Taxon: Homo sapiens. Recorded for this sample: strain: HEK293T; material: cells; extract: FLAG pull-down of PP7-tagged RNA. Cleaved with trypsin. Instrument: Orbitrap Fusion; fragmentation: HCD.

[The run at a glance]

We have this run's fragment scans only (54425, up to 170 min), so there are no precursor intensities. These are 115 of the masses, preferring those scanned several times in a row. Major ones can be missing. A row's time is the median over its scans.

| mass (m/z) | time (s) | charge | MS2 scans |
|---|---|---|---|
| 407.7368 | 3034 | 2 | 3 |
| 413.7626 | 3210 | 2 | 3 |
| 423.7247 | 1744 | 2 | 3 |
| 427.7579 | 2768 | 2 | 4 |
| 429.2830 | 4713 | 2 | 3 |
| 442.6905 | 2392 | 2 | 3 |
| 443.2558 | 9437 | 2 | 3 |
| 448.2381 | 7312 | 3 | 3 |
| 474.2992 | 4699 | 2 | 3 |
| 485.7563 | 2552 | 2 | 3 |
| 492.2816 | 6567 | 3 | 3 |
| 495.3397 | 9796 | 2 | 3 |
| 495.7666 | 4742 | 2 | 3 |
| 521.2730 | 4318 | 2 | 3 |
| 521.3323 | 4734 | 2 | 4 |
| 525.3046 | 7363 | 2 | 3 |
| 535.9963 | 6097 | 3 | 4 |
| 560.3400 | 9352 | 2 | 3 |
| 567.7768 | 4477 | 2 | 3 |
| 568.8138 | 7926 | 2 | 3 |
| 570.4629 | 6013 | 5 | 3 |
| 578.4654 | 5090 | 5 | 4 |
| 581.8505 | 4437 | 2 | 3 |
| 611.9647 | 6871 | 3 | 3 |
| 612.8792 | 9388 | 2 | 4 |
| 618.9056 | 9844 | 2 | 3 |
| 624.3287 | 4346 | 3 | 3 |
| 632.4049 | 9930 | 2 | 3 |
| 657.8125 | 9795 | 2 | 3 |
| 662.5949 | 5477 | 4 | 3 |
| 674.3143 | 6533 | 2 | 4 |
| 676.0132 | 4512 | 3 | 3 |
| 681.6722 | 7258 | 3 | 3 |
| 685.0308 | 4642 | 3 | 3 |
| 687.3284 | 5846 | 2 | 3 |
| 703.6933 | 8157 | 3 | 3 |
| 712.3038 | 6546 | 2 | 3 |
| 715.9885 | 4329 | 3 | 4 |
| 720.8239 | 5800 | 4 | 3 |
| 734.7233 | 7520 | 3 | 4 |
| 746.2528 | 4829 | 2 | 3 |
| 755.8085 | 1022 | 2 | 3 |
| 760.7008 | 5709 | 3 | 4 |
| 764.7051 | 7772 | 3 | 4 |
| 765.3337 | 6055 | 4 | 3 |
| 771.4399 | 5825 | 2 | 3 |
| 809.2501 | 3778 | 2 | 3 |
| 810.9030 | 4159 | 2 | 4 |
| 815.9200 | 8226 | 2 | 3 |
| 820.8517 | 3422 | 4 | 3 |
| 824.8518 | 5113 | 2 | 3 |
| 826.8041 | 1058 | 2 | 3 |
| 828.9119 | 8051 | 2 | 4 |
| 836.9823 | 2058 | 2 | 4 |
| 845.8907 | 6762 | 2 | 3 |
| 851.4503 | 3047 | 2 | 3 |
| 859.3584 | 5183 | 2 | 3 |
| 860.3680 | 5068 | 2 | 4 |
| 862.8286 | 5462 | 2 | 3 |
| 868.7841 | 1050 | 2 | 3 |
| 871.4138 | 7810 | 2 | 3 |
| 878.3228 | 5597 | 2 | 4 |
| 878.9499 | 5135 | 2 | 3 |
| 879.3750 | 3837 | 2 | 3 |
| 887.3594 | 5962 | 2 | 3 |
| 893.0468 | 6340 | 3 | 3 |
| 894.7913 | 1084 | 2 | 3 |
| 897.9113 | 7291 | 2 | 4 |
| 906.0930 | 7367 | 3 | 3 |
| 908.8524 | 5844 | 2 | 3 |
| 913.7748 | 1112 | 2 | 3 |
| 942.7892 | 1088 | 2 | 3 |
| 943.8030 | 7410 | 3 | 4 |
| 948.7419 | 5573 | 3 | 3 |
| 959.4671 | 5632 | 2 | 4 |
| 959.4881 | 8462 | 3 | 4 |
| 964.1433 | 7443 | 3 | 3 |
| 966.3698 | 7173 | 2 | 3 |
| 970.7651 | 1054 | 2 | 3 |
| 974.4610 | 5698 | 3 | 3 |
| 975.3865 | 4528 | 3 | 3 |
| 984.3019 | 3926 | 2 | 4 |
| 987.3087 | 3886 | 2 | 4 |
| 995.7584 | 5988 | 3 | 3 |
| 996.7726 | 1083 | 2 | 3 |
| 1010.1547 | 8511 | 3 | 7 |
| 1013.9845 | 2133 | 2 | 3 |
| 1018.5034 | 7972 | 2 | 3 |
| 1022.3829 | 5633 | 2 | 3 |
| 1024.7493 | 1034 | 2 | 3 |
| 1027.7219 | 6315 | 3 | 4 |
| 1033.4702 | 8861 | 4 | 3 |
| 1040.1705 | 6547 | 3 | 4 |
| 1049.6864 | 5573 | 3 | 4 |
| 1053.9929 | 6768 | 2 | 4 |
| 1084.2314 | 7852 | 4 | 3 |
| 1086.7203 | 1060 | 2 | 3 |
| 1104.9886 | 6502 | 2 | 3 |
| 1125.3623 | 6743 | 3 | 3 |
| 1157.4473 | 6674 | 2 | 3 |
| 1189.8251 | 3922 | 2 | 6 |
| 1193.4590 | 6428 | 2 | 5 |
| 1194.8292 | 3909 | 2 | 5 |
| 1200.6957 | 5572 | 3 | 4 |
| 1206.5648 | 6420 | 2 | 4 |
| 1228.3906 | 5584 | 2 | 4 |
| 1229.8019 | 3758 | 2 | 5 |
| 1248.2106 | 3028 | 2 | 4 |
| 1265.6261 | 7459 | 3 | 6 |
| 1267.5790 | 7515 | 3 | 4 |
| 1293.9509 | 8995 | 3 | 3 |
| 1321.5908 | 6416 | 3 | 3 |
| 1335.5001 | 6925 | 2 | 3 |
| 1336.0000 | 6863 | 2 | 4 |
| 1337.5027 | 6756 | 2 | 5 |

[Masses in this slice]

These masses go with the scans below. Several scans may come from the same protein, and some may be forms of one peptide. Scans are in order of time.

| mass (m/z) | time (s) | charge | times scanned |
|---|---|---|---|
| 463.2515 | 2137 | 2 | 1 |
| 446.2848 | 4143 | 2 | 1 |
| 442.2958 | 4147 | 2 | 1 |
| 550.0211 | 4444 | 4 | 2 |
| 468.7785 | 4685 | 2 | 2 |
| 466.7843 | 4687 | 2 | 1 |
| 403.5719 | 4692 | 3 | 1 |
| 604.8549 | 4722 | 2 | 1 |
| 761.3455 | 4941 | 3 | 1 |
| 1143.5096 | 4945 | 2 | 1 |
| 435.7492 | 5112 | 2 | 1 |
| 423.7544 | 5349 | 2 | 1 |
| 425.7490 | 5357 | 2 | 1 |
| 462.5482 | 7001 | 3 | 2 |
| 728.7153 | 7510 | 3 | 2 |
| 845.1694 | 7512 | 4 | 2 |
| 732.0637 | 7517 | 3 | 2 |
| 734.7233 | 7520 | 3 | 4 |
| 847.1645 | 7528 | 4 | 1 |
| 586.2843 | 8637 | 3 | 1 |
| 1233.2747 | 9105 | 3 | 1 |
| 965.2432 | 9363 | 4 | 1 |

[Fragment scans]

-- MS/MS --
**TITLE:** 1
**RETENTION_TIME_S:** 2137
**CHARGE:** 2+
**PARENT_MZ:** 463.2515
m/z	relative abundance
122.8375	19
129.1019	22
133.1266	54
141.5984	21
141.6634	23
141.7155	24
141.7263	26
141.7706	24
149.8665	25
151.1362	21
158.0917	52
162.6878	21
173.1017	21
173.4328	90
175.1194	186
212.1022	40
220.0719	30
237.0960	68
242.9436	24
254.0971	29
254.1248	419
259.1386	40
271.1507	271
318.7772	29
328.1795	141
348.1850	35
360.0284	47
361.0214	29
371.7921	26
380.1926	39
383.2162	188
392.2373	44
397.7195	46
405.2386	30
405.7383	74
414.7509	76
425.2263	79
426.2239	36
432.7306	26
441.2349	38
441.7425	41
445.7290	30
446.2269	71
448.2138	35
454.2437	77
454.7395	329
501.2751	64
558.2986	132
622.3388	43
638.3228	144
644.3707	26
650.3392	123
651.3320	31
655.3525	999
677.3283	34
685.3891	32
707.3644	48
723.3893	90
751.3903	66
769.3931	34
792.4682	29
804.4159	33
Candidate peptides:
  NRPGPQTR [0.99]
Annotated peaks:
158.09 → y1-NH3
175.12 → y1
254.12 → b2-NH3
259.14 → y2-NH3
271.15 → b2
328.18 → y6²⁺
380.19 → internal PGPQ
397.72 → y7-NH3²⁺
425.23 → b4
454.24 → prec-H2O²⁺
454.74 → prec-NH3²⁺
501.28 → y4
558.30 → y5
622.34 → a6
638.32 → y6-NH3
650.34 → b6
655.35 → y6
723.39 → a7
751.39 → b7

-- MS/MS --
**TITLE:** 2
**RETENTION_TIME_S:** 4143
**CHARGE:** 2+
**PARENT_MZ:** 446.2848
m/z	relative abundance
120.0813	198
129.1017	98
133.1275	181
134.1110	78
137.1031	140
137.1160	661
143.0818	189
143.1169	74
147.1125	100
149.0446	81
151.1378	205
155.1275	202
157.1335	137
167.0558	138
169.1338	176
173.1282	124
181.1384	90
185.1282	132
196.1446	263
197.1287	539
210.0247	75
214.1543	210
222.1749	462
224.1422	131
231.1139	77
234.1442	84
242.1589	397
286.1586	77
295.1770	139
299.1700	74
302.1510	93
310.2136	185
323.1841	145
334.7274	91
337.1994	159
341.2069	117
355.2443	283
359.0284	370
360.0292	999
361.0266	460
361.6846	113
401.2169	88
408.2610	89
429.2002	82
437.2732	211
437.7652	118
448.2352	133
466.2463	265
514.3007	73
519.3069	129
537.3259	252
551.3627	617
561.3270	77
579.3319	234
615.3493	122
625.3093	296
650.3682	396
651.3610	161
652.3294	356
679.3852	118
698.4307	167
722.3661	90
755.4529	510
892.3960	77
Candidate peptides:
  K[Label:13C(6)15N(2)]GFPVLSK[Label:13C(6)15N(2)] [0.99]
Annotated peaks:
120.08 → immonium F
137.12 → y1-H2O
155.13 → y1
242.16 → y2
302.15 → internal GFP
310.21 → internal PVL
341.21 → b3
355.24 → y3
401.22 → internal GFPV
437.27 → prec-H2O²⁺
437.77 → prec-NH3²⁺
537.33 → b5
551.36 → y5
698.43 → y6
755.45 → y7

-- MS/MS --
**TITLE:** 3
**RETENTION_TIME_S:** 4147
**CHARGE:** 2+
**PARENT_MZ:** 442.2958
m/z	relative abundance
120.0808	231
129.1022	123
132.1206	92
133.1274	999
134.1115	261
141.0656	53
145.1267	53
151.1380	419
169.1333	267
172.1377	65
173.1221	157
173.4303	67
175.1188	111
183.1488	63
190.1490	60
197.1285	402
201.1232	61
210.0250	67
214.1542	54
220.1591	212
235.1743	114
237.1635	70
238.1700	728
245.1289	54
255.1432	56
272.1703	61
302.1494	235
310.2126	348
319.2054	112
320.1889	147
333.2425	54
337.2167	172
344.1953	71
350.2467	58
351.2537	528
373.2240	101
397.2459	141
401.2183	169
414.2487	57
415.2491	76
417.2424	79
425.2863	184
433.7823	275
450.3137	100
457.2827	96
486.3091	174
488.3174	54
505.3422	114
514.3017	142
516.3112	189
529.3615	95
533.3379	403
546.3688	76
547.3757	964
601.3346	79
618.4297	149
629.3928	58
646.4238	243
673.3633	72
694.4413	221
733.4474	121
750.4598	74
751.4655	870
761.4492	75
Candidate peptides:
  K[Label:2H(4)]GFPVLSK[Label:2H(4)] [0.99]
Annotated peaks:
120.08 → immonium F
133.13 → y1-H2O
134.11 → y1-NH3
151.14 → y1
169.13 → internal PV-CO
172.14 → b2-H2O
173.12 → b2-NH3
190.15 → b2
197.13 → internal PV
201.12 → internal LS
220.16 → y2-H2O
238.17 → y2
245.13 → internal FP
302.15 → internal GFP
310.21 → internal PVL
319.21 → b3-H2O
320.19 → b3-NH3
333.24 → y3-H2O
337.22 → b3
344.20 → internal FPV
351.25 → y3
397.25 → internal PVLS
401.22 → internal GFPV
417.24 → b4-NH3
433.78 → prec-NH3²⁺
457.28 → internal FPVL
505.34 → a5
516.31 → b5-NH3
529.36 → y5-H2O
533.34 → b5
547.38 → y5
618.43 → a6
629.39 → b6-NH3
646.42 → b6
694.44 → y6
733.45 → b7
751.47 → y7

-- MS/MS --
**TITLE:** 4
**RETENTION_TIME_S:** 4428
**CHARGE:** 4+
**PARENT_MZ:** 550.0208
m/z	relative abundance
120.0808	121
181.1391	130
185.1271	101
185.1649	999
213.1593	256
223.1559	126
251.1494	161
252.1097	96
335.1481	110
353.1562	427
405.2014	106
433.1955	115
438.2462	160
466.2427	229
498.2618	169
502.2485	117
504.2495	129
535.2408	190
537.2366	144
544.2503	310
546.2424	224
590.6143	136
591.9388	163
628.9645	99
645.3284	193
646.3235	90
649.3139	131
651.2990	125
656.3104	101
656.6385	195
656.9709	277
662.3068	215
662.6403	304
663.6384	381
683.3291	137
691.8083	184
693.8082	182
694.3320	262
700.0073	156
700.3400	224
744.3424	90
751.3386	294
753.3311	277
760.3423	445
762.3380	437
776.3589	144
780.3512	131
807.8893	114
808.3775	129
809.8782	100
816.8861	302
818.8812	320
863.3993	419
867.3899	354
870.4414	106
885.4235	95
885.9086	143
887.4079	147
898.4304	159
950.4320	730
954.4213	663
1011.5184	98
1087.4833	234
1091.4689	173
Candidate peptides:
  VLTNHIHTGHHSSMFWMR[Label:13C(6)] [0.99]
Annotated peaks:
120.08 → immonium F
181.14 → y1
185.16 → a2
213.16 → b2
223.16 → internal HI-CO
251.15 → internal HI
252.11 → internal NH
335.15 → internal TNH-H2O
353.16 → internal TNH
433.20 → internal HTGH
466.24 → internal LTNH
498.26 → y3
502.25 → internal NHIH
535.24 → y8-H2O²⁺
544.25 → y8²⁺
590.61 → y14³⁺
645.33 → y4
662.31 → y16³⁺
662.64 → y16³⁺ isotope
691.81 → y11²⁺
700.01 → y17³⁺
700.34 → y17³⁺ isotope
751.34 → y12-H2O²⁺
760.34 → y12²⁺
776.36 → y5
807.89 → y13-H2O²⁺
808.38 → y13-NH3²⁺
816.89 → y13²⁺
863.40 → y6
885.42 → y14²⁺
950.43 → y7
1087.48 → y8

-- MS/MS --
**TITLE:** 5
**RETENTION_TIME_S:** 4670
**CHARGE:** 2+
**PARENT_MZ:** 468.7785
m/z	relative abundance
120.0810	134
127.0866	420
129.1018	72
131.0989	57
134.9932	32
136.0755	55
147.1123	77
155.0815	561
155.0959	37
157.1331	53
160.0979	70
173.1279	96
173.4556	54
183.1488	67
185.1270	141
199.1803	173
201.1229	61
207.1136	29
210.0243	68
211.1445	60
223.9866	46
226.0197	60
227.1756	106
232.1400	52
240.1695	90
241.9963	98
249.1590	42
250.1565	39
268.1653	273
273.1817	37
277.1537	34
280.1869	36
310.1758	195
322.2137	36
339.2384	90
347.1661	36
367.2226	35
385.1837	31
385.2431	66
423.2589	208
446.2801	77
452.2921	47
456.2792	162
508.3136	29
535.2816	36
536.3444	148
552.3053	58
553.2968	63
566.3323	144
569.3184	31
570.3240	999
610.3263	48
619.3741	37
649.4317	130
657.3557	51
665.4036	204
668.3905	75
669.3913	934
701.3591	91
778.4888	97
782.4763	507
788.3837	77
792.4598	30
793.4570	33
Candidate peptides:
  GPLVNASLR[Label:13C(6)15N(4)] [0.99]
Annotated peaks:
127.09 → a2
155.08 → b2
173.13 → internal SL-CO
183.15 → internal PL-CO
185.13 → y1
201.12 → internal SL
211.14 → internal PL
240.17 → a3
250.16 → b3-H2O
268.17 → b3
277.15 → y5-NH3²⁺
385.24 → y3
456.28 → y4
535.28 → b6-NH3
553.30 → y5-NH3
570.32 → y5
669.39 → y6
782.48 → y7

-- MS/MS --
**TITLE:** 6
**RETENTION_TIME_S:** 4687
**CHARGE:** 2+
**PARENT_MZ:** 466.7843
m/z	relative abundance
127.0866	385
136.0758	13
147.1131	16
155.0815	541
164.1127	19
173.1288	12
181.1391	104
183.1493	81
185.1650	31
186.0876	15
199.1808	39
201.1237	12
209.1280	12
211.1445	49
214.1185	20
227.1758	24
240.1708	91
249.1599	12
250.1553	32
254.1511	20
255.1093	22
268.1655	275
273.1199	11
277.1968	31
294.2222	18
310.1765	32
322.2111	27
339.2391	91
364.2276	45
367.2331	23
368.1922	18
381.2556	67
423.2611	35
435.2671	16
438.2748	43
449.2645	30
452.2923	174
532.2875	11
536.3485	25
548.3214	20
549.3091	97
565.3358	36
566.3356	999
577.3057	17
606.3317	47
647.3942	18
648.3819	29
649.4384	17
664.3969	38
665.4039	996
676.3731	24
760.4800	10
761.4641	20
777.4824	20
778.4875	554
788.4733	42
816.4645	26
Against scan 5, the neutral mass is about 3.99 Da lighter. Shared peaks include that scan's b2 and b3. Shifted by that mass: scan 5's y1 to 181.14, y3 to 381.26, y4 to 452.29, y5 to 566.34, y6 to 665.40.
Candidate peptides:
  GPLVNASLR[Label:13C(6)] [0.99]
Annotated peaks:
127.09 → a2
155.08 → b2
164.11 → y1-NH3
173.13 → internal SL-CO
181.14 → y1
183.15 → internal PL-CO
186.09 → internal NA
201.12 → internal SL
211.14 → internal PL
214.12 → internal VN
240.17 → a3
250.16 → b3-H2O
255.11 → internal NAS-H2O
268.17 → b3
273.12 → internal NAS
277.20 → y2-NH3
294.22 → y2
339.24 → a4
364.23 → y3-NH3
367.23 → b4
381.26 → y3
435.27 → y4-NH3
438.27 → y8²⁺
452.29 → y4
548.32 → y5-H2O
549.31 → y5-NH3
566.34 → y5
647.39 → y6-H2O
648.38 → y6-NH3
665.40 → y6
760.48 → y7-H2O
761.46 → y7-NH3
778.49 → y7

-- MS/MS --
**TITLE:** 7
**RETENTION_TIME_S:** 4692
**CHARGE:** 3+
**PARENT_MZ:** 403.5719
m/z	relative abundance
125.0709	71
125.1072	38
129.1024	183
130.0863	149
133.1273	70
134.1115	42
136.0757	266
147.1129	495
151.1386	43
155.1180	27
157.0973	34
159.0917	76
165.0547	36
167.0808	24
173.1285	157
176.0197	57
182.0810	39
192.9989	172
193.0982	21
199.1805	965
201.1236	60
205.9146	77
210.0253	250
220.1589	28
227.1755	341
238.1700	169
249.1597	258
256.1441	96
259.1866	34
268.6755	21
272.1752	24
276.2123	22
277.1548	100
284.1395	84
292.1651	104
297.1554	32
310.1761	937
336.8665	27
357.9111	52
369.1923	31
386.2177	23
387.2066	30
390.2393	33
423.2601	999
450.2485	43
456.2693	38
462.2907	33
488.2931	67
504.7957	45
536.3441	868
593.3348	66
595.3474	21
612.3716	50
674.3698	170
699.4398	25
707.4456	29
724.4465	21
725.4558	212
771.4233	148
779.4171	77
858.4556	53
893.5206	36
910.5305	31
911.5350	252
Candidate peptides:
  LSPWIR[Label:13C(6)]PDSK[Label:2H(4)] [0.90]
Annotated peaks:
133.13 → y1-H2O
134.11 → y1-NH3
151.14 → y1
159.09 → immonium W
173.13 → a2
201.12 → b2
220.16 → y2-H2O
238.17 → y2
336.87 → y8³⁺
450.25 → y4
456.27 → y7²⁺
504.80 → y8²⁺
595.35 → y5-NH3
612.37 → y5
707.45 → y6-H2O
725.46 → y6
893.52 → y7-H2O
911.54 → y7

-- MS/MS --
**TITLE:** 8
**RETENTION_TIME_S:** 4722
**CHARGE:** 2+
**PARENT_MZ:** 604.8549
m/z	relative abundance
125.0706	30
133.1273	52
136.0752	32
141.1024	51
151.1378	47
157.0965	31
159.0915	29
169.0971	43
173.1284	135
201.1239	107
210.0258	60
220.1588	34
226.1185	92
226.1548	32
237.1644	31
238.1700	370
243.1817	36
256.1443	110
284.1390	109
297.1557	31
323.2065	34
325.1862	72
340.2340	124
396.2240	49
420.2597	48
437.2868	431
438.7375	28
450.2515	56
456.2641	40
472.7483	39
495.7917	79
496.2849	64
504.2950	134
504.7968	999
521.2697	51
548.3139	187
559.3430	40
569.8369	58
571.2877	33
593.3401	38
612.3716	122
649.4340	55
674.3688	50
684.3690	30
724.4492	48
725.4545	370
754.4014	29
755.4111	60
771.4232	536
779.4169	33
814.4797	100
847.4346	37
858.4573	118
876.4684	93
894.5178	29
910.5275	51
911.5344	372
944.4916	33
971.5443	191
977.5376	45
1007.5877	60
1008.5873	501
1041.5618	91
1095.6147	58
The same neutral mass as scan 7, at another charge. Recurring here: scan 7's b2, y1, y2, y4, y5, y6, y7 and y8²⁺.
Candidate peptides:
  LSPWIR[Label:13C(6)]PDSK[Label:2H(4)] [0.99]
Annotated peaks:
133.13 → y1-H2O
151.14 → y1
159.09 → immonium W
173.13 → a2
201.12 → b2
220.16 → y2-H2O
238.17 → y2
256.14 → internal PW-CO
284.14 → internal PW
450.25 → y4
495.79 → y8-H2O²⁺
496.28 → y8-NH3²⁺
504.80 → y8²⁺
548.31 → y9²⁺
559.34 → internal PWIR[Label:13C(6)]
612.37 → y5
725.45 → y6
771.42 → internal PWIR[Label:13C(6)]PD
911.53 → y7
971.54 → b8
1008.59 → y8
1095.61 → y9

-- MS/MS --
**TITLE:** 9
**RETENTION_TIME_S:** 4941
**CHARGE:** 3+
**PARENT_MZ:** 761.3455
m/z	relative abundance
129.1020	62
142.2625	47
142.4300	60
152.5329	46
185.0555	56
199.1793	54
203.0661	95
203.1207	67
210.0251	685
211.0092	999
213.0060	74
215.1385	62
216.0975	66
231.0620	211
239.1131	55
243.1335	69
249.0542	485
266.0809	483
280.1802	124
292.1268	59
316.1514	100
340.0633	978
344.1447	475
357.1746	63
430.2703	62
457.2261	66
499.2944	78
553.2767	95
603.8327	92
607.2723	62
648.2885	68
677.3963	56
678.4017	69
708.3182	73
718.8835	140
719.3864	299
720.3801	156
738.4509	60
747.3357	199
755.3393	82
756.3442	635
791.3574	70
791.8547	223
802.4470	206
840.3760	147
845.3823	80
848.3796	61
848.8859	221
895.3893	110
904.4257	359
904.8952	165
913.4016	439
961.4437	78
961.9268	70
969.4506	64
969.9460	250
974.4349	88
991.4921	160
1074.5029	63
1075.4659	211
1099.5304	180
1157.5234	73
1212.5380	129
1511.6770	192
Candidate peptides:
  DDIIENAPTTHTEEYSGEEK[Label:2H(4)] [0.99]
Annotated peaks:
203.07 → a2
231.06 → b2
280.18 → y2
316.15 → a3
344.14 → b3
357.17 → internal IEN
457.23 → b4
553.28 → y5
648.29 → y11-H2O²⁺
747.34 → y13-H2O²⁺
755.34 → prec-H2O³⁺
756.34 → y13²⁺
791.85 → y14²⁺
840.38 → y15-NH3²⁺
845.38 → y7
848.89 → y15²⁺
904.90 → y16-NH3²⁺
913.40 → y16²⁺
961.44 → y17-NH3²⁺
969.45 → b9
969.95 → y17²⁺
974.43 → y8
1075.47 → y9
1212.54 → y10
1511.68 → y13

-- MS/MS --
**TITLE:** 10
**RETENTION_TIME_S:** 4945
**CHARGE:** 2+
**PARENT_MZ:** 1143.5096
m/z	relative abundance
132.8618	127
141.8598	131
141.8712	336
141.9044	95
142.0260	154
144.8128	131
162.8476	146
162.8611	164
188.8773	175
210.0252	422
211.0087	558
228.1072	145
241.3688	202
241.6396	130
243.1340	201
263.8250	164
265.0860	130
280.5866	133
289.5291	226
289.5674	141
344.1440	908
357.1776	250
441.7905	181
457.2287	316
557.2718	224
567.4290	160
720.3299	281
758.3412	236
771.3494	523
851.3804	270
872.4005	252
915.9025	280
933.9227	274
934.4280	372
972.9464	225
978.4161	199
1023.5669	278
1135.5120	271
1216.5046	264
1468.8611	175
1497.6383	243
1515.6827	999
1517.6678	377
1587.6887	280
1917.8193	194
Against scan 9, the neutral mass is about 3.99 Da heavier. Shared peaks include that scan's b3 and b4. Moved by the same mass, divided by the ion's charge: scan 9's y5 to 557.27, y8 to 978.42, y10 to 1216.50, y13 to 1515.68, y13²⁺ to 758.34.
Candidate peptides:
  DDIIENAPTTHTEEYSGEEK[Label:13C(6)15N(2)] [0.90]
Annotated peaks:
344.14 → b3
357.18 → internal IEN
457.23 → b4
557.27 → y5
720.33 → y6
758.34 → y13²⁺
771.35 → b7
851.38 → b8-NH3
978.42 → y8
1216.50 → y10
1497.64 → y13-H2O
1515.68 → y13

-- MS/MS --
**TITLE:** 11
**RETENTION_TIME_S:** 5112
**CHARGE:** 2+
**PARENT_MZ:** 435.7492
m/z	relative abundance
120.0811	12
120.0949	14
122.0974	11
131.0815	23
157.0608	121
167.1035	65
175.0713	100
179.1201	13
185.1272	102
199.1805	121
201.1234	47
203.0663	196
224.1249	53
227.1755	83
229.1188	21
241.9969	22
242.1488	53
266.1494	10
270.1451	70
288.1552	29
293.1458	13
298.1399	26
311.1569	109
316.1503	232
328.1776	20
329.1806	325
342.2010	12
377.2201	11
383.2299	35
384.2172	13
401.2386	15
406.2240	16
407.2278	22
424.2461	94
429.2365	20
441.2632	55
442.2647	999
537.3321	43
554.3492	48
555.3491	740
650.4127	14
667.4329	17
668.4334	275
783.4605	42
Candidate peptides:
  SDLLLSGR[Label:13C(6)15N(4)] [0.99]
Annotated peaks:
175.07 → a2
185.13 → y1
199.18 → internal LL-CO
201.12 → internal LS
203.07 → b2
227.18 → internal LL
229.12 → internal DL
242.15 → y2
288.16 → a3
298.14 → b3-H2O
316.15 → b3
329.18 → y3
342.20 → internal DLL
383.23 → y7-H2O²⁺
401.24 → a4
429.24 → b4
442.26 → y4
555.35 → y5
668.43 → y6
783.46 → y7

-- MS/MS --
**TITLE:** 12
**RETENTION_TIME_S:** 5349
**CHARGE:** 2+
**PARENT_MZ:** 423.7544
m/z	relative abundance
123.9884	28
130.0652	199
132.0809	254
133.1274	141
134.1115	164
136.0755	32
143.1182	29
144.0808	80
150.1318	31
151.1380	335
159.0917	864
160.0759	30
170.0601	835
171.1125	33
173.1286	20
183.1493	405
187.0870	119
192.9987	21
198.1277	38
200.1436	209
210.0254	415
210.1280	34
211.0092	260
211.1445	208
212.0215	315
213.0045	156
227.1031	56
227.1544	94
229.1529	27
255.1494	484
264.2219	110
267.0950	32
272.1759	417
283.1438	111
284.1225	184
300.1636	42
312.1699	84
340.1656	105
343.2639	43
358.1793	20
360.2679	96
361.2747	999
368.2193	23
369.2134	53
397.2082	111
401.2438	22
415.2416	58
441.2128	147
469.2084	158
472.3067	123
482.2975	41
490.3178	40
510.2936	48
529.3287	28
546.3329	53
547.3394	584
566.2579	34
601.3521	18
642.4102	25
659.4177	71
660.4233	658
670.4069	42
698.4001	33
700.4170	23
Candidate peptides:
  WLGEPIK[Label:2H(4)] [0.99]
Annotated peaks:
133.13 → y1-H2O
134.11 → y1-NH3
143.12 → internal LG-CO
151.14 → y1
159.09 → immonium W
171.11 → internal LG
183.15 → internal PI-CO
211.14 → internal PI
227.10 → internal EP
264.22 → y2
272.18 → a2
284.12 → internal GEP
343.26 → y3-H2O
361.27 → y3
397.21 → internal LGEP
415.24 → prec-NH3²⁺
472.31 → y4-H2O
490.32 → y4
529.33 → y5-H2O
547.34 → y5
642.41 → y6-H2O
660.42 → y6

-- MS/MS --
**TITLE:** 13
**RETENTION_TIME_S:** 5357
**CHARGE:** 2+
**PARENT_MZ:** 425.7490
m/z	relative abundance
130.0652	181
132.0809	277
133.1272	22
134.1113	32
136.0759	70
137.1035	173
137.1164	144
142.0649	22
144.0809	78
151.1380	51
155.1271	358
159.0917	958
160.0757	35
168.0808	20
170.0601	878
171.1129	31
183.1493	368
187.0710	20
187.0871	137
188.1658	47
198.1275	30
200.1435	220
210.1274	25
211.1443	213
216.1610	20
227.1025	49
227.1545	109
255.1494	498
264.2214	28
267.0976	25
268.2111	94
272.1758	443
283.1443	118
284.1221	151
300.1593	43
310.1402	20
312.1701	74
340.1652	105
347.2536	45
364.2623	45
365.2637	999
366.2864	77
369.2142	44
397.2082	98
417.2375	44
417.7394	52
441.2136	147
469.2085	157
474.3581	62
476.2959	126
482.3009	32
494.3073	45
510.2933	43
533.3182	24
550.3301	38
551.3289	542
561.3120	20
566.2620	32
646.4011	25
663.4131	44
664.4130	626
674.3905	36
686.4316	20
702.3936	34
Compared with scan 12, the neutral mass is about 3.99 Da heavier. Shifted by that mass: that scan's y1 to 155.13, y2 to 268.21, y3 to 365.26, y4 to 494.31, y5 to 551.33.
Candidate peptides:
  WLGEPIK[Label:13C(6)15N(2)] [0.99]
Annotated peaks:
137.12 → y1-H2O
155.13 → y1
159.09 → immonium W
171.11 → internal LG
183.15 → internal PI-CO
187.07 → internal GE
211.14 → internal PI
227.10 → internal EP
268.21 → y2
272.18 → a2
284.12 → internal GEP
347.25 → y3-H2O
365.26 → y3
397.21 → internal LGEP
417.24 → prec-NH3²⁺
476.30 → y4-H2O
494.31 → y4
533.32 → y5-H2O
551.33 → y5
646.40 → y6-H2O
664.41 → y6

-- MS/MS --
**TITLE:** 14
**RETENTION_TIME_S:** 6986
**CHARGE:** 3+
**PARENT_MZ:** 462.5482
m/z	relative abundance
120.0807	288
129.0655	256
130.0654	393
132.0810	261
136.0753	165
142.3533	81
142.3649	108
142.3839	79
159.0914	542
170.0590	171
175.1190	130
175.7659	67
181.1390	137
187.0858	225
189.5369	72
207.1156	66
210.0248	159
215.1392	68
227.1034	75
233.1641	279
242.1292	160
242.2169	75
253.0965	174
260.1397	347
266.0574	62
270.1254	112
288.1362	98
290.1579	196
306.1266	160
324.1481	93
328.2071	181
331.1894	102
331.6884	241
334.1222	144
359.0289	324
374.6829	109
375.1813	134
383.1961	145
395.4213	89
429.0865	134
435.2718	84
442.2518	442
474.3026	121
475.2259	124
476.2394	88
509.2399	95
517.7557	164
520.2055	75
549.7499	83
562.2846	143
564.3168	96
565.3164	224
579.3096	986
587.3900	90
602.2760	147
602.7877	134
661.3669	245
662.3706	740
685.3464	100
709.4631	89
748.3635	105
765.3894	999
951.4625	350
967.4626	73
Candidate peptides:
  TWM[Oxidation]WWHNFR[Label:13C(6)] [0.95]
Annotated peaks:
120.08 → immonium F
159.09 → immonium W
181.14 → y1
260.14 → a2
270.13 → b2-H2O
288.14 → b2
290.16 → y4²⁺
306.13 → internal WM[Oxidation]-CO
324.15 → internal WH
328.21 → y2
334.12 → internal WM[Oxidation]
374.68 → y5-NH3²⁺
383.20 → y5²⁺
442.25 → y3
476.24 → y6²⁺
517.76 → y7-CH4SO²⁺
549.75 → y7²⁺
562.28 → y4-NH3
579.31 → y4
748.36 → y5-NH3
765.39 → y5
951.46 → y6

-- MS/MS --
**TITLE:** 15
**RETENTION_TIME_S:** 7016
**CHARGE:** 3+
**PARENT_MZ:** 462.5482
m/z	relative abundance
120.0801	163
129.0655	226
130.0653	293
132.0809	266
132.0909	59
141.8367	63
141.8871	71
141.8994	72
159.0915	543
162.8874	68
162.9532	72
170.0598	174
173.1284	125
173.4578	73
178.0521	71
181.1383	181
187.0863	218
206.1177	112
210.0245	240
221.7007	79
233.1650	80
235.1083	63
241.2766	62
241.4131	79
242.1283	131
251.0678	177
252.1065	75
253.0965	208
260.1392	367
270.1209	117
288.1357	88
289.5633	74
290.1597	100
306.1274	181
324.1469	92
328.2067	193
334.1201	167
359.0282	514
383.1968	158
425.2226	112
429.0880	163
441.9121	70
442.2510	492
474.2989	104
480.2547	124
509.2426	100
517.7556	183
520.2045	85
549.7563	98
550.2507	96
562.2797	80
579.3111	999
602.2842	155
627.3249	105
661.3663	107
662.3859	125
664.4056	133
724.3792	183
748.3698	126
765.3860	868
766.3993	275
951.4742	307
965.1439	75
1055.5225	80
The same precursor as scan 14. The peaks in common include scan 14's y2, y3, y4, y4²⁺, y5, y5²⁺, y6 and y7²⁺.
Candidate peptides:
  TWM[Oxidation]WWHNFR[Label:13C(6)] [0.95]
Annotated peaks:
120.08 → immonium F
159.09 → immonium W
181.14 → y1
260.14 → a2
270.12 → b2-H2O
288.14 → b2
290.16 → y4²⁺
306.13 → internal WM[Oxidation]-CO
324.15 → internal WH
328.21 → y2
334.12 → internal WM[Oxidation]
383.20 → y5²⁺
425.22 → y3-NH3
442.25 → y3
517.76 → y7-CH4SO²⁺
520.20 → internal WM[Oxidation]W
549.76 → y7²⁺
562.28 → y4-NH3
579.31 → y4
748.37 → y5-NH3
765.39 → y5
951.47 → y6

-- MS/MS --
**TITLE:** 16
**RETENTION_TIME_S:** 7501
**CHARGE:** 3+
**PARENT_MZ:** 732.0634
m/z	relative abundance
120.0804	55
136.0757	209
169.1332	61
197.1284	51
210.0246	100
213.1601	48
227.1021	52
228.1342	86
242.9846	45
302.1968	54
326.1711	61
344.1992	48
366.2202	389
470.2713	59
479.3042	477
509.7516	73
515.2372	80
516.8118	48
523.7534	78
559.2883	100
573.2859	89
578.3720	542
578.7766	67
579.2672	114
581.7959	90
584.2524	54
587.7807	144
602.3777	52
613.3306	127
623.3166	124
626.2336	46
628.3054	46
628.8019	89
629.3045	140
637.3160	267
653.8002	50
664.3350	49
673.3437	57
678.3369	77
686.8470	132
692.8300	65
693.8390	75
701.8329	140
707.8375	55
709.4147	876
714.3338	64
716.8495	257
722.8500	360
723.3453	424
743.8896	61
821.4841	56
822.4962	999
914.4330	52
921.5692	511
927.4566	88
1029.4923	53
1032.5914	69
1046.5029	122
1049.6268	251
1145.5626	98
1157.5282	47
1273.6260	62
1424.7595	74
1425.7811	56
Candidate peptides:
  VPEEEK[Label:2H(4)]DTNVQVLMVLGAGR[Label:13C(6)] [0.99]
Annotated peaks:
169.13 → a2
197.13 → b2
213.16 → internal VL
227.10 → internal PE
228.13 → internal VQ
326.17 → b3
344.20 → internal VLM
366.22 → y4
479.30 → y5
515.24 → b9-NH3²⁺
523.75 → b9²⁺
573.29 → b10²⁺
578.37 → y6
584.25 → b5
628.31 → b11-H2O²⁺
628.80 → b11-NH3²⁺
637.32 → b11²⁺
678.34 → b12-NH3²⁺
686.85 → b12²⁺
709.41 → y7
822.50 → y8
914.43 → b8-H2O
921.57 → y9
1032.59 → y10-NH3
1046.50 → b9
1049.63 → y10
1145.56 → b10
1273.63 → b11

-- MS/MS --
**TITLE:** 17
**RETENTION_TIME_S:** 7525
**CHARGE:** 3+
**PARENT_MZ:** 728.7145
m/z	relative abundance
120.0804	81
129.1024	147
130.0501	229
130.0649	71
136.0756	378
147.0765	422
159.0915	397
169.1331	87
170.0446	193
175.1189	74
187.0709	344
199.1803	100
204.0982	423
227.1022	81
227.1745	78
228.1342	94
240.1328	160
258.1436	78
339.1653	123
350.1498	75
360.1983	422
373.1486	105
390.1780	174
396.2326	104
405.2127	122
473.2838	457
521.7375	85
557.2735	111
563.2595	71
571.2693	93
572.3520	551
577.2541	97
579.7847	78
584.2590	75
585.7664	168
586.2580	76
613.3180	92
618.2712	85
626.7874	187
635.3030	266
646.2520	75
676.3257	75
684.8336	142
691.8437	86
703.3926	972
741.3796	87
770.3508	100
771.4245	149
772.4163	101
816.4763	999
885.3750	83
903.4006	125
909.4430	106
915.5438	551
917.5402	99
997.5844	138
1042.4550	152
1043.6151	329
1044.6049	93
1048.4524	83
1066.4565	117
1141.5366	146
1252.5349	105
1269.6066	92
Candidate peptides:
  VPEEEKDTNVQVLMVLGAGR [0.99]
Annotated peaks:
169.13 → a2
175.12 → y1
227.10 → internal PE
228.13 → internal VQ
240.13 → internal EK-H2O
258.14 → internal EK
360.20 → y4
473.28 → y5
521.74 → b9²⁺
571.27 → b10²⁺
572.35 → y6
584.26 → b5
626.79 → b11-NH3²⁺
635.30 → b11²⁺
676.33 → b12-NH3²⁺
684.83 → b12²⁺
703.39 → y7
741.38 → b13²⁺
816.48 → y8
915.54 → y9
1042.46 → b9
1043.62 → y10
1141.54 → b10
1269.61 → b11

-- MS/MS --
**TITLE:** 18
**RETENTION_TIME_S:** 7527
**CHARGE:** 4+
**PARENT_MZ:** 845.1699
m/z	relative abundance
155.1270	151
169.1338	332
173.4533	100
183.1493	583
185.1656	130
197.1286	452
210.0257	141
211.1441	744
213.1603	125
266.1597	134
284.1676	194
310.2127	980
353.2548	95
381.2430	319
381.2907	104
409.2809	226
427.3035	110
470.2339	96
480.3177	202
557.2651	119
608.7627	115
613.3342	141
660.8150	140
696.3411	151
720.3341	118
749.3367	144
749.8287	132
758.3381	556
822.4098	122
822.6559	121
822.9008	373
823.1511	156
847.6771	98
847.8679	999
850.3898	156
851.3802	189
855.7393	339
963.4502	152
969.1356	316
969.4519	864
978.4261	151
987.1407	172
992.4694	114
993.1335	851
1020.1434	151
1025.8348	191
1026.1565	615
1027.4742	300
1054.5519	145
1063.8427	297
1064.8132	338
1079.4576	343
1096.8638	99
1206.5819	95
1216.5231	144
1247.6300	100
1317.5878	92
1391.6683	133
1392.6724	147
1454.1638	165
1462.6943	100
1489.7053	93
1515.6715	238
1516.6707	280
Candidate peptides: no confident match

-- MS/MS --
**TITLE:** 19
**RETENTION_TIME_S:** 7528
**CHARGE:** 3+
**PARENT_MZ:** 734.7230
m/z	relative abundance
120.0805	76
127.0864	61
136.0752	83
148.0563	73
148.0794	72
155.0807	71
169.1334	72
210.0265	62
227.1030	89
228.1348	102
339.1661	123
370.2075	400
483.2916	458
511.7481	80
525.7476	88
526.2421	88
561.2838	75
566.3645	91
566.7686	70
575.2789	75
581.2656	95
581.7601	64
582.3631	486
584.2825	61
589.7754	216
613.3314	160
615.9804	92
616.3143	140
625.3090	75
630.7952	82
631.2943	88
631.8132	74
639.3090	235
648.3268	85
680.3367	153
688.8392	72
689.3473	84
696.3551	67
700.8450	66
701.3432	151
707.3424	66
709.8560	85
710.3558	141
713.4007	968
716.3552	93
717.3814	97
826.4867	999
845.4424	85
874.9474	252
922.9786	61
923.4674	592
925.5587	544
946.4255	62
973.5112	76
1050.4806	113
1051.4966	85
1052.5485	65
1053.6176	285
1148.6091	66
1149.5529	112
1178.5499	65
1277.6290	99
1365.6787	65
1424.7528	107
Candidate peptides:
  VPEEEK[Label:13C(6)15N(2)]DTNVQVLMVLGAGR[Label:13C(6)15N(4)] [0.90]
Annotated peaks:
169.13 → a2
227.10 → internal PE
228.13 → internal VQ
370.21 → y4
483.29 → y5
525.75 → b9²⁺
566.77 → b10-NH3²⁺
575.28 → b10²⁺
582.36 → y6
630.80 → b11-NH3²⁺
631.29 → b11-NH3²⁺ isotope
639.31 → b11²⁺
680.34 → b12-NH3²⁺
688.84 → b12²⁺
689.35 → b12²⁺ isotope
713.40 → y7
826.49 → y8
925.56 → y9
1050.48 → b9
1053.62 → y10
1149.55 → b10
1277.63 → b11

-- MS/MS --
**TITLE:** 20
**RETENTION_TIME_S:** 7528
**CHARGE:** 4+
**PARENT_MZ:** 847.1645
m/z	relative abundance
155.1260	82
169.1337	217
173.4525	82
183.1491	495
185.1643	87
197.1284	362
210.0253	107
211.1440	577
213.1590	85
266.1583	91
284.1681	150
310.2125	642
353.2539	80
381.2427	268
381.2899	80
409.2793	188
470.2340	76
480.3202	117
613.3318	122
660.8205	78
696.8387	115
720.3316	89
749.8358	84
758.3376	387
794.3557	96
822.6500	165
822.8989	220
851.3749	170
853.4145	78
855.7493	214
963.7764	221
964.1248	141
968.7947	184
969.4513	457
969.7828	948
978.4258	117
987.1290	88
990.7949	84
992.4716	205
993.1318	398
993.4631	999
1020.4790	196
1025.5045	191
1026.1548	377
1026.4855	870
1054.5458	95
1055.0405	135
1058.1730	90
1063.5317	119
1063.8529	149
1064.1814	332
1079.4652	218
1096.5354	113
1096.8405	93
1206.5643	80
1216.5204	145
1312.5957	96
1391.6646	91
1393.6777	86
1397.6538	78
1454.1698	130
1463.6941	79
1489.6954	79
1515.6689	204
Relative to scan 10, this peptide measures about 1099.62 Da heavier. Recurring here: that scan's y6, y8, y10, y13 and y13²⁺.
Candidate peptides:
  VPLVAPEDLR[Label:13C(6)15N(4)]DDIIENAPTTHTEEYSGEEK[Label:13C(6)15N(2)] [0.90]
Annotated peaks:
155.13 → y1
169.13 → a2
197.13 → b2
266.16 → y2-H2O
284.17 → y2
310.21 → b3
381.29 → a4
409.28 → b4
470.23 → y4
480.32 → b5
720.33 → y6
749.84 → y13-NH3²⁺
758.34 → y13²⁺
855.75 → y22³⁺
969.45 → y25³⁺
969.78 → y25³⁺ isotope
978.43 → y8
993.13 → y26³⁺
993.46 → y26³⁺ isotope
1026.15 → y27³⁺
1026.49 → y27³⁺ isotope
1063.85 → y28³⁺
1064.18 → y28³⁺ isotope
1079.47 → y9
1216.52 → y10
1515.67 → y13

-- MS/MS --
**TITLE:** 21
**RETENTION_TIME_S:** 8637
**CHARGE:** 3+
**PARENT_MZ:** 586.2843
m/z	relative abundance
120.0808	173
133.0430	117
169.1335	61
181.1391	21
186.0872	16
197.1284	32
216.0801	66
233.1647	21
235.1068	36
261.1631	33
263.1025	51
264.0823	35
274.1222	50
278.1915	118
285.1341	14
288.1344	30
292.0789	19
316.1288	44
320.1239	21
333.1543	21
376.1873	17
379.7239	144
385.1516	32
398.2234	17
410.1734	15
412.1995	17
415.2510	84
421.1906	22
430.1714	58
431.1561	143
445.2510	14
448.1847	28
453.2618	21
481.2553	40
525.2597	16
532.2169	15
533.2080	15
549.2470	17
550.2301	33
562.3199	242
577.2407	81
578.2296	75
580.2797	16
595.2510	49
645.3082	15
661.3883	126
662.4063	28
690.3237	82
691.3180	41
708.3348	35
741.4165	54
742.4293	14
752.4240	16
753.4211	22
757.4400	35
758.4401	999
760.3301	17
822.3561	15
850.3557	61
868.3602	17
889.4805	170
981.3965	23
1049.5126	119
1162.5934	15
Candidate peptides:
  QGFDFLC[Carbamidomethyl]MPVFHPR[Label:13C(6)] [0.99]
Annotated peaks:
120.08 → immonium F
133.04 → immonium C(cam)
169.13 → internal PV-CO
181.14 → y1
186.09 → b2
197.13 → internal PV
235.11 → internal FD-CO
261.16 → y2-NH3
263.10 → internal FD
264.08 → internal C[Carbamidomethyl]M-CO
274.12 → internal LC[Carbamidomethyl]
278.19 → y2
285.13 → internal FH
292.08 → internal C[Carbamidomethyl]M
316.13 → b3-NH3
320.12 → internal GFD
333.15 → b3
376.19 → internal DFL
379.72 → y6²⁺
398.22 → y3-NH3
410.17 → internal FDF
415.25 → y3
421.19 → internal FLC[Carbamidomethyl]
430.17 → b4-H2O
431.16 → b4-NH3
448.18 → b4
481.26 → internal PVFH
525.26 → y8²⁺
562.32 → y4
577.24 → b5-H2O
578.23 → b5-NH3
580.28 → prec-H2O³⁺
595.25 → b5
661.39 → y5
690.32 → b6-H2O
708.33 → b6
741.42 → y6-NH3
758.44 → y6
850.36 → b7-H2O
868.36 → b7
889.48 → y7
981.40 → b8-H2O
1049.51 → y8
1162.59 → y9

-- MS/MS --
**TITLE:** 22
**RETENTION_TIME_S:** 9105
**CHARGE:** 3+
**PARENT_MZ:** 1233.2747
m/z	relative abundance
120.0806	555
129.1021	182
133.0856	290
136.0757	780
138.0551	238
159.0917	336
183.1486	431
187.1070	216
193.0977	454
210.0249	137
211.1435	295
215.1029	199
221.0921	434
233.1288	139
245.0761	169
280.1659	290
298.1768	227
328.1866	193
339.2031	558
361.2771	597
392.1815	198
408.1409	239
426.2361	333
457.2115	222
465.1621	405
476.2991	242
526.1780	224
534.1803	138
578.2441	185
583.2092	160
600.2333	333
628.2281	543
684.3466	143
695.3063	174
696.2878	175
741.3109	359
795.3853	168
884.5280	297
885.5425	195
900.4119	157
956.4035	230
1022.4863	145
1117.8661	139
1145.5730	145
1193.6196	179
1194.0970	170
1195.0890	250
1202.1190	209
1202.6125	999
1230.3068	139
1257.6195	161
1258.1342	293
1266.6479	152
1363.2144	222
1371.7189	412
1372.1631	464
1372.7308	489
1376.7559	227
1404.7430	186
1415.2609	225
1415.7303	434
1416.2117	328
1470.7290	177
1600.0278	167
Candidate peptides:
  GYEDYLQSPLQPLMDNLESQTYEVFEK[Label:2H(4)]DPIK[Label:2H(4)] [0.90]
Annotated peaks:
120.08 → immonium F
136.08 → immonium Y
183.15 → internal PL-CO
193.10 → a2
211.14 → internal PL
221.09 → b2
245.08 → internal ED
280.17 → internal SPL-H2O
298.18 → internal SPL
339.20 → internal PLQ
361.28 → y3
392.18 → internal DYL
408.14 → internal YED
426.24 → internal LQSP
457.21 → internal PLMD
465.16 → b4
476.30 → y4
600.23 → a5
628.23 → b5
741.31 → b6
884.53 → y7
956.40 → b8
1145.57 → y19-NH3²⁺
1193.62 → y20-H2O²⁺
1194.10 → y20-NH3²⁺
1202.61 → y20²⁺
1258.13 → y21-NH3²⁺
1266.65 → y21²⁺
1363.21 → y23-NH3²⁺
1371.72 → y23²⁺
1376.76 → y11
1470.73 → y25-NH3²⁺

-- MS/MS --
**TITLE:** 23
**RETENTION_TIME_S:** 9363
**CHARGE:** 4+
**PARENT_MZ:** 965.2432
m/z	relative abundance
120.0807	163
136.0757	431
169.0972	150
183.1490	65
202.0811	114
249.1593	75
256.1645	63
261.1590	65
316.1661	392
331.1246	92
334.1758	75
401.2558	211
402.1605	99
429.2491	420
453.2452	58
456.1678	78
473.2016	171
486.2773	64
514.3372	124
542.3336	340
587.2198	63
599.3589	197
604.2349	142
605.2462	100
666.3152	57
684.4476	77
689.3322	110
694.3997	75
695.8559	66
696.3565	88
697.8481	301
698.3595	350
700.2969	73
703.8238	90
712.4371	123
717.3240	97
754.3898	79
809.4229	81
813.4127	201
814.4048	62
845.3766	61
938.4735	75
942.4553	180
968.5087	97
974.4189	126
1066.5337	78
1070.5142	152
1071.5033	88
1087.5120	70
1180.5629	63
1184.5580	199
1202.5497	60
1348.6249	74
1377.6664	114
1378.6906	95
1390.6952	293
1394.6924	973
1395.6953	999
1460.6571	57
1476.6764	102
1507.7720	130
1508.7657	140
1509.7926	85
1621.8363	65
Candidate peptides:
  NSEAAMLQELNFGAYLGLPAFLLPLNQEDNTNLAR[Label:13C(6)15N(4)] [0.99]
Annotated peaks:
120.08 → immonium F
136.08 → immonium Y
169.10 → internal PA
202.08 → b2
256.16 → y2
261.16 → internal FL
316.17 → internal AML
331.12 → b3
334.18 → internal YLG
402.16 → b4
429.25 → internal LPAF
453.25 → internal PLNQ
456.17 → b5-NH3
473.20 → b5
542.33 → internal PAFLL
587.22 → b6-NH3
604.23 → b6
689.33 → y12-NH3²⁺
697.85 → y12²⁺
700.30 → b7-NH3
717.32 → b7
754.39 → y13²⁺
813.41 → y7
845.38 → b8
942.46 → y8
968.51 → y17²⁺
974.42 → b9
1070.51 → y9
1087.51 → b10
1184.56 → y10
1348.62 → b12
1377.67 → y12-NH3
1394.69 → y12
1395.70 → y12 isotope
1476.68 → b14
1507.77 → y13
1508.77 → y13 isotope

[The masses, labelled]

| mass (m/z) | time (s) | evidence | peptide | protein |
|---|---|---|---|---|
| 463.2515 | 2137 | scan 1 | NRPGPQTR | PRMT5 |
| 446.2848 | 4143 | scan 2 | K[Label:13C(6)15N(2)]GFPVLSK[Label:13C(6)15N(2)] | PRMT5 |
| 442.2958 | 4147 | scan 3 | K[Label:2H(4)]GFPVLSK[Label:2H(4)] | PRMT5 |
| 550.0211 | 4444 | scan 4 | VLTNHIHTGHHSSMFWMR[Label:13C(6)] | PRMT5 |
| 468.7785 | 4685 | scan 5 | GPLVNASLR[Label:13C(6)15N(4)] | PRMT5 |
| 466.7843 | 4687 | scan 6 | GPLVNASLR[Label:13C(6)] | PRMT5 |
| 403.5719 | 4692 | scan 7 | LSPWIR[Label:13C(6)]PDSK[Label:2H(4)] | PRMT5 |
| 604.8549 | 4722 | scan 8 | LSPWIR[Label:13C(6)]PDSK[Label:2H(4)] | PRMT5 |
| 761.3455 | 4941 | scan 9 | DDIIENAPTTHTEEYSGEEK[Label:2H(4)] | PRMT5 |
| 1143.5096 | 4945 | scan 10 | DDIIENAPTTHTEEYSGEEK[Label:13C(6)15N(2)] | PRMT5 |
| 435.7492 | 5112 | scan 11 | SDLLLSGR[Label:13C(6)15N(4)] | PRMT5 |
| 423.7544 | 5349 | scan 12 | WLGEPIK[Label:2H(4)] | PRMT5 |
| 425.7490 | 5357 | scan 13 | WLGEPIK[Label:13C(6)15N(2)] | PRMT5 |
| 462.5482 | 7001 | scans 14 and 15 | TWM[Oxidation]WWHNFR[Label:13C(6)] | PRMT5 |
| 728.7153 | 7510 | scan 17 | VPEEEKDTNVQVLMVLGAGR | PRMT5 |
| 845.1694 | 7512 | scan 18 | unassigned | - |
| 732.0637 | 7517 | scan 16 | VPEEEK[Label:2H(4)]DTNVQVLMVLGAGR[Label:13C(6)] | PRMT5 |
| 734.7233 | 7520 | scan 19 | VPEEEK[Label:13C(6)15N(2)]DTNVQVLMVLGAGR[Label:13C(6)15N(4)] | PRMT5 |
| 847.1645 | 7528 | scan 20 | VPLVAPEDLR[Label:13C(6)15N(4)]DDIIENAPTTHTEEYSGEEK[Label:13C(6)15N(2)] | PRMT5 |
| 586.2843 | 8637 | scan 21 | QGFDFLC[Carbamidomethyl]MPVFHPR[Label:13C(6)] | PRMT5 |
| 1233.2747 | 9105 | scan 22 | GYEDYLQSPLQPLMDNLESQTYEVFEK[Label:2H(4)]DPIK[Label:2H(4)] | PRMT5 |
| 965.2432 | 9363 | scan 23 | NSEAAMLQELNFGAYLGLPAFLLPLNQEDNTNLAR[Label:13C(6)15N(4)] | PRMT5 |

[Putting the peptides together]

- Scans 1, 2, 3, 4, 5, 6, 7, 8, 9, 10, 11, 12, 13, 14, 15, 16, 17, 19, 20, 21, 22 and 23: 14 peptides of Protein arginine N-methyltransferase 5 (PRMT5, O14744). These scans cover residues 36-49, 61-76, 86-95, 102-193, 221-227, 241-248, 303-333 and 349-377 of its 637 residues.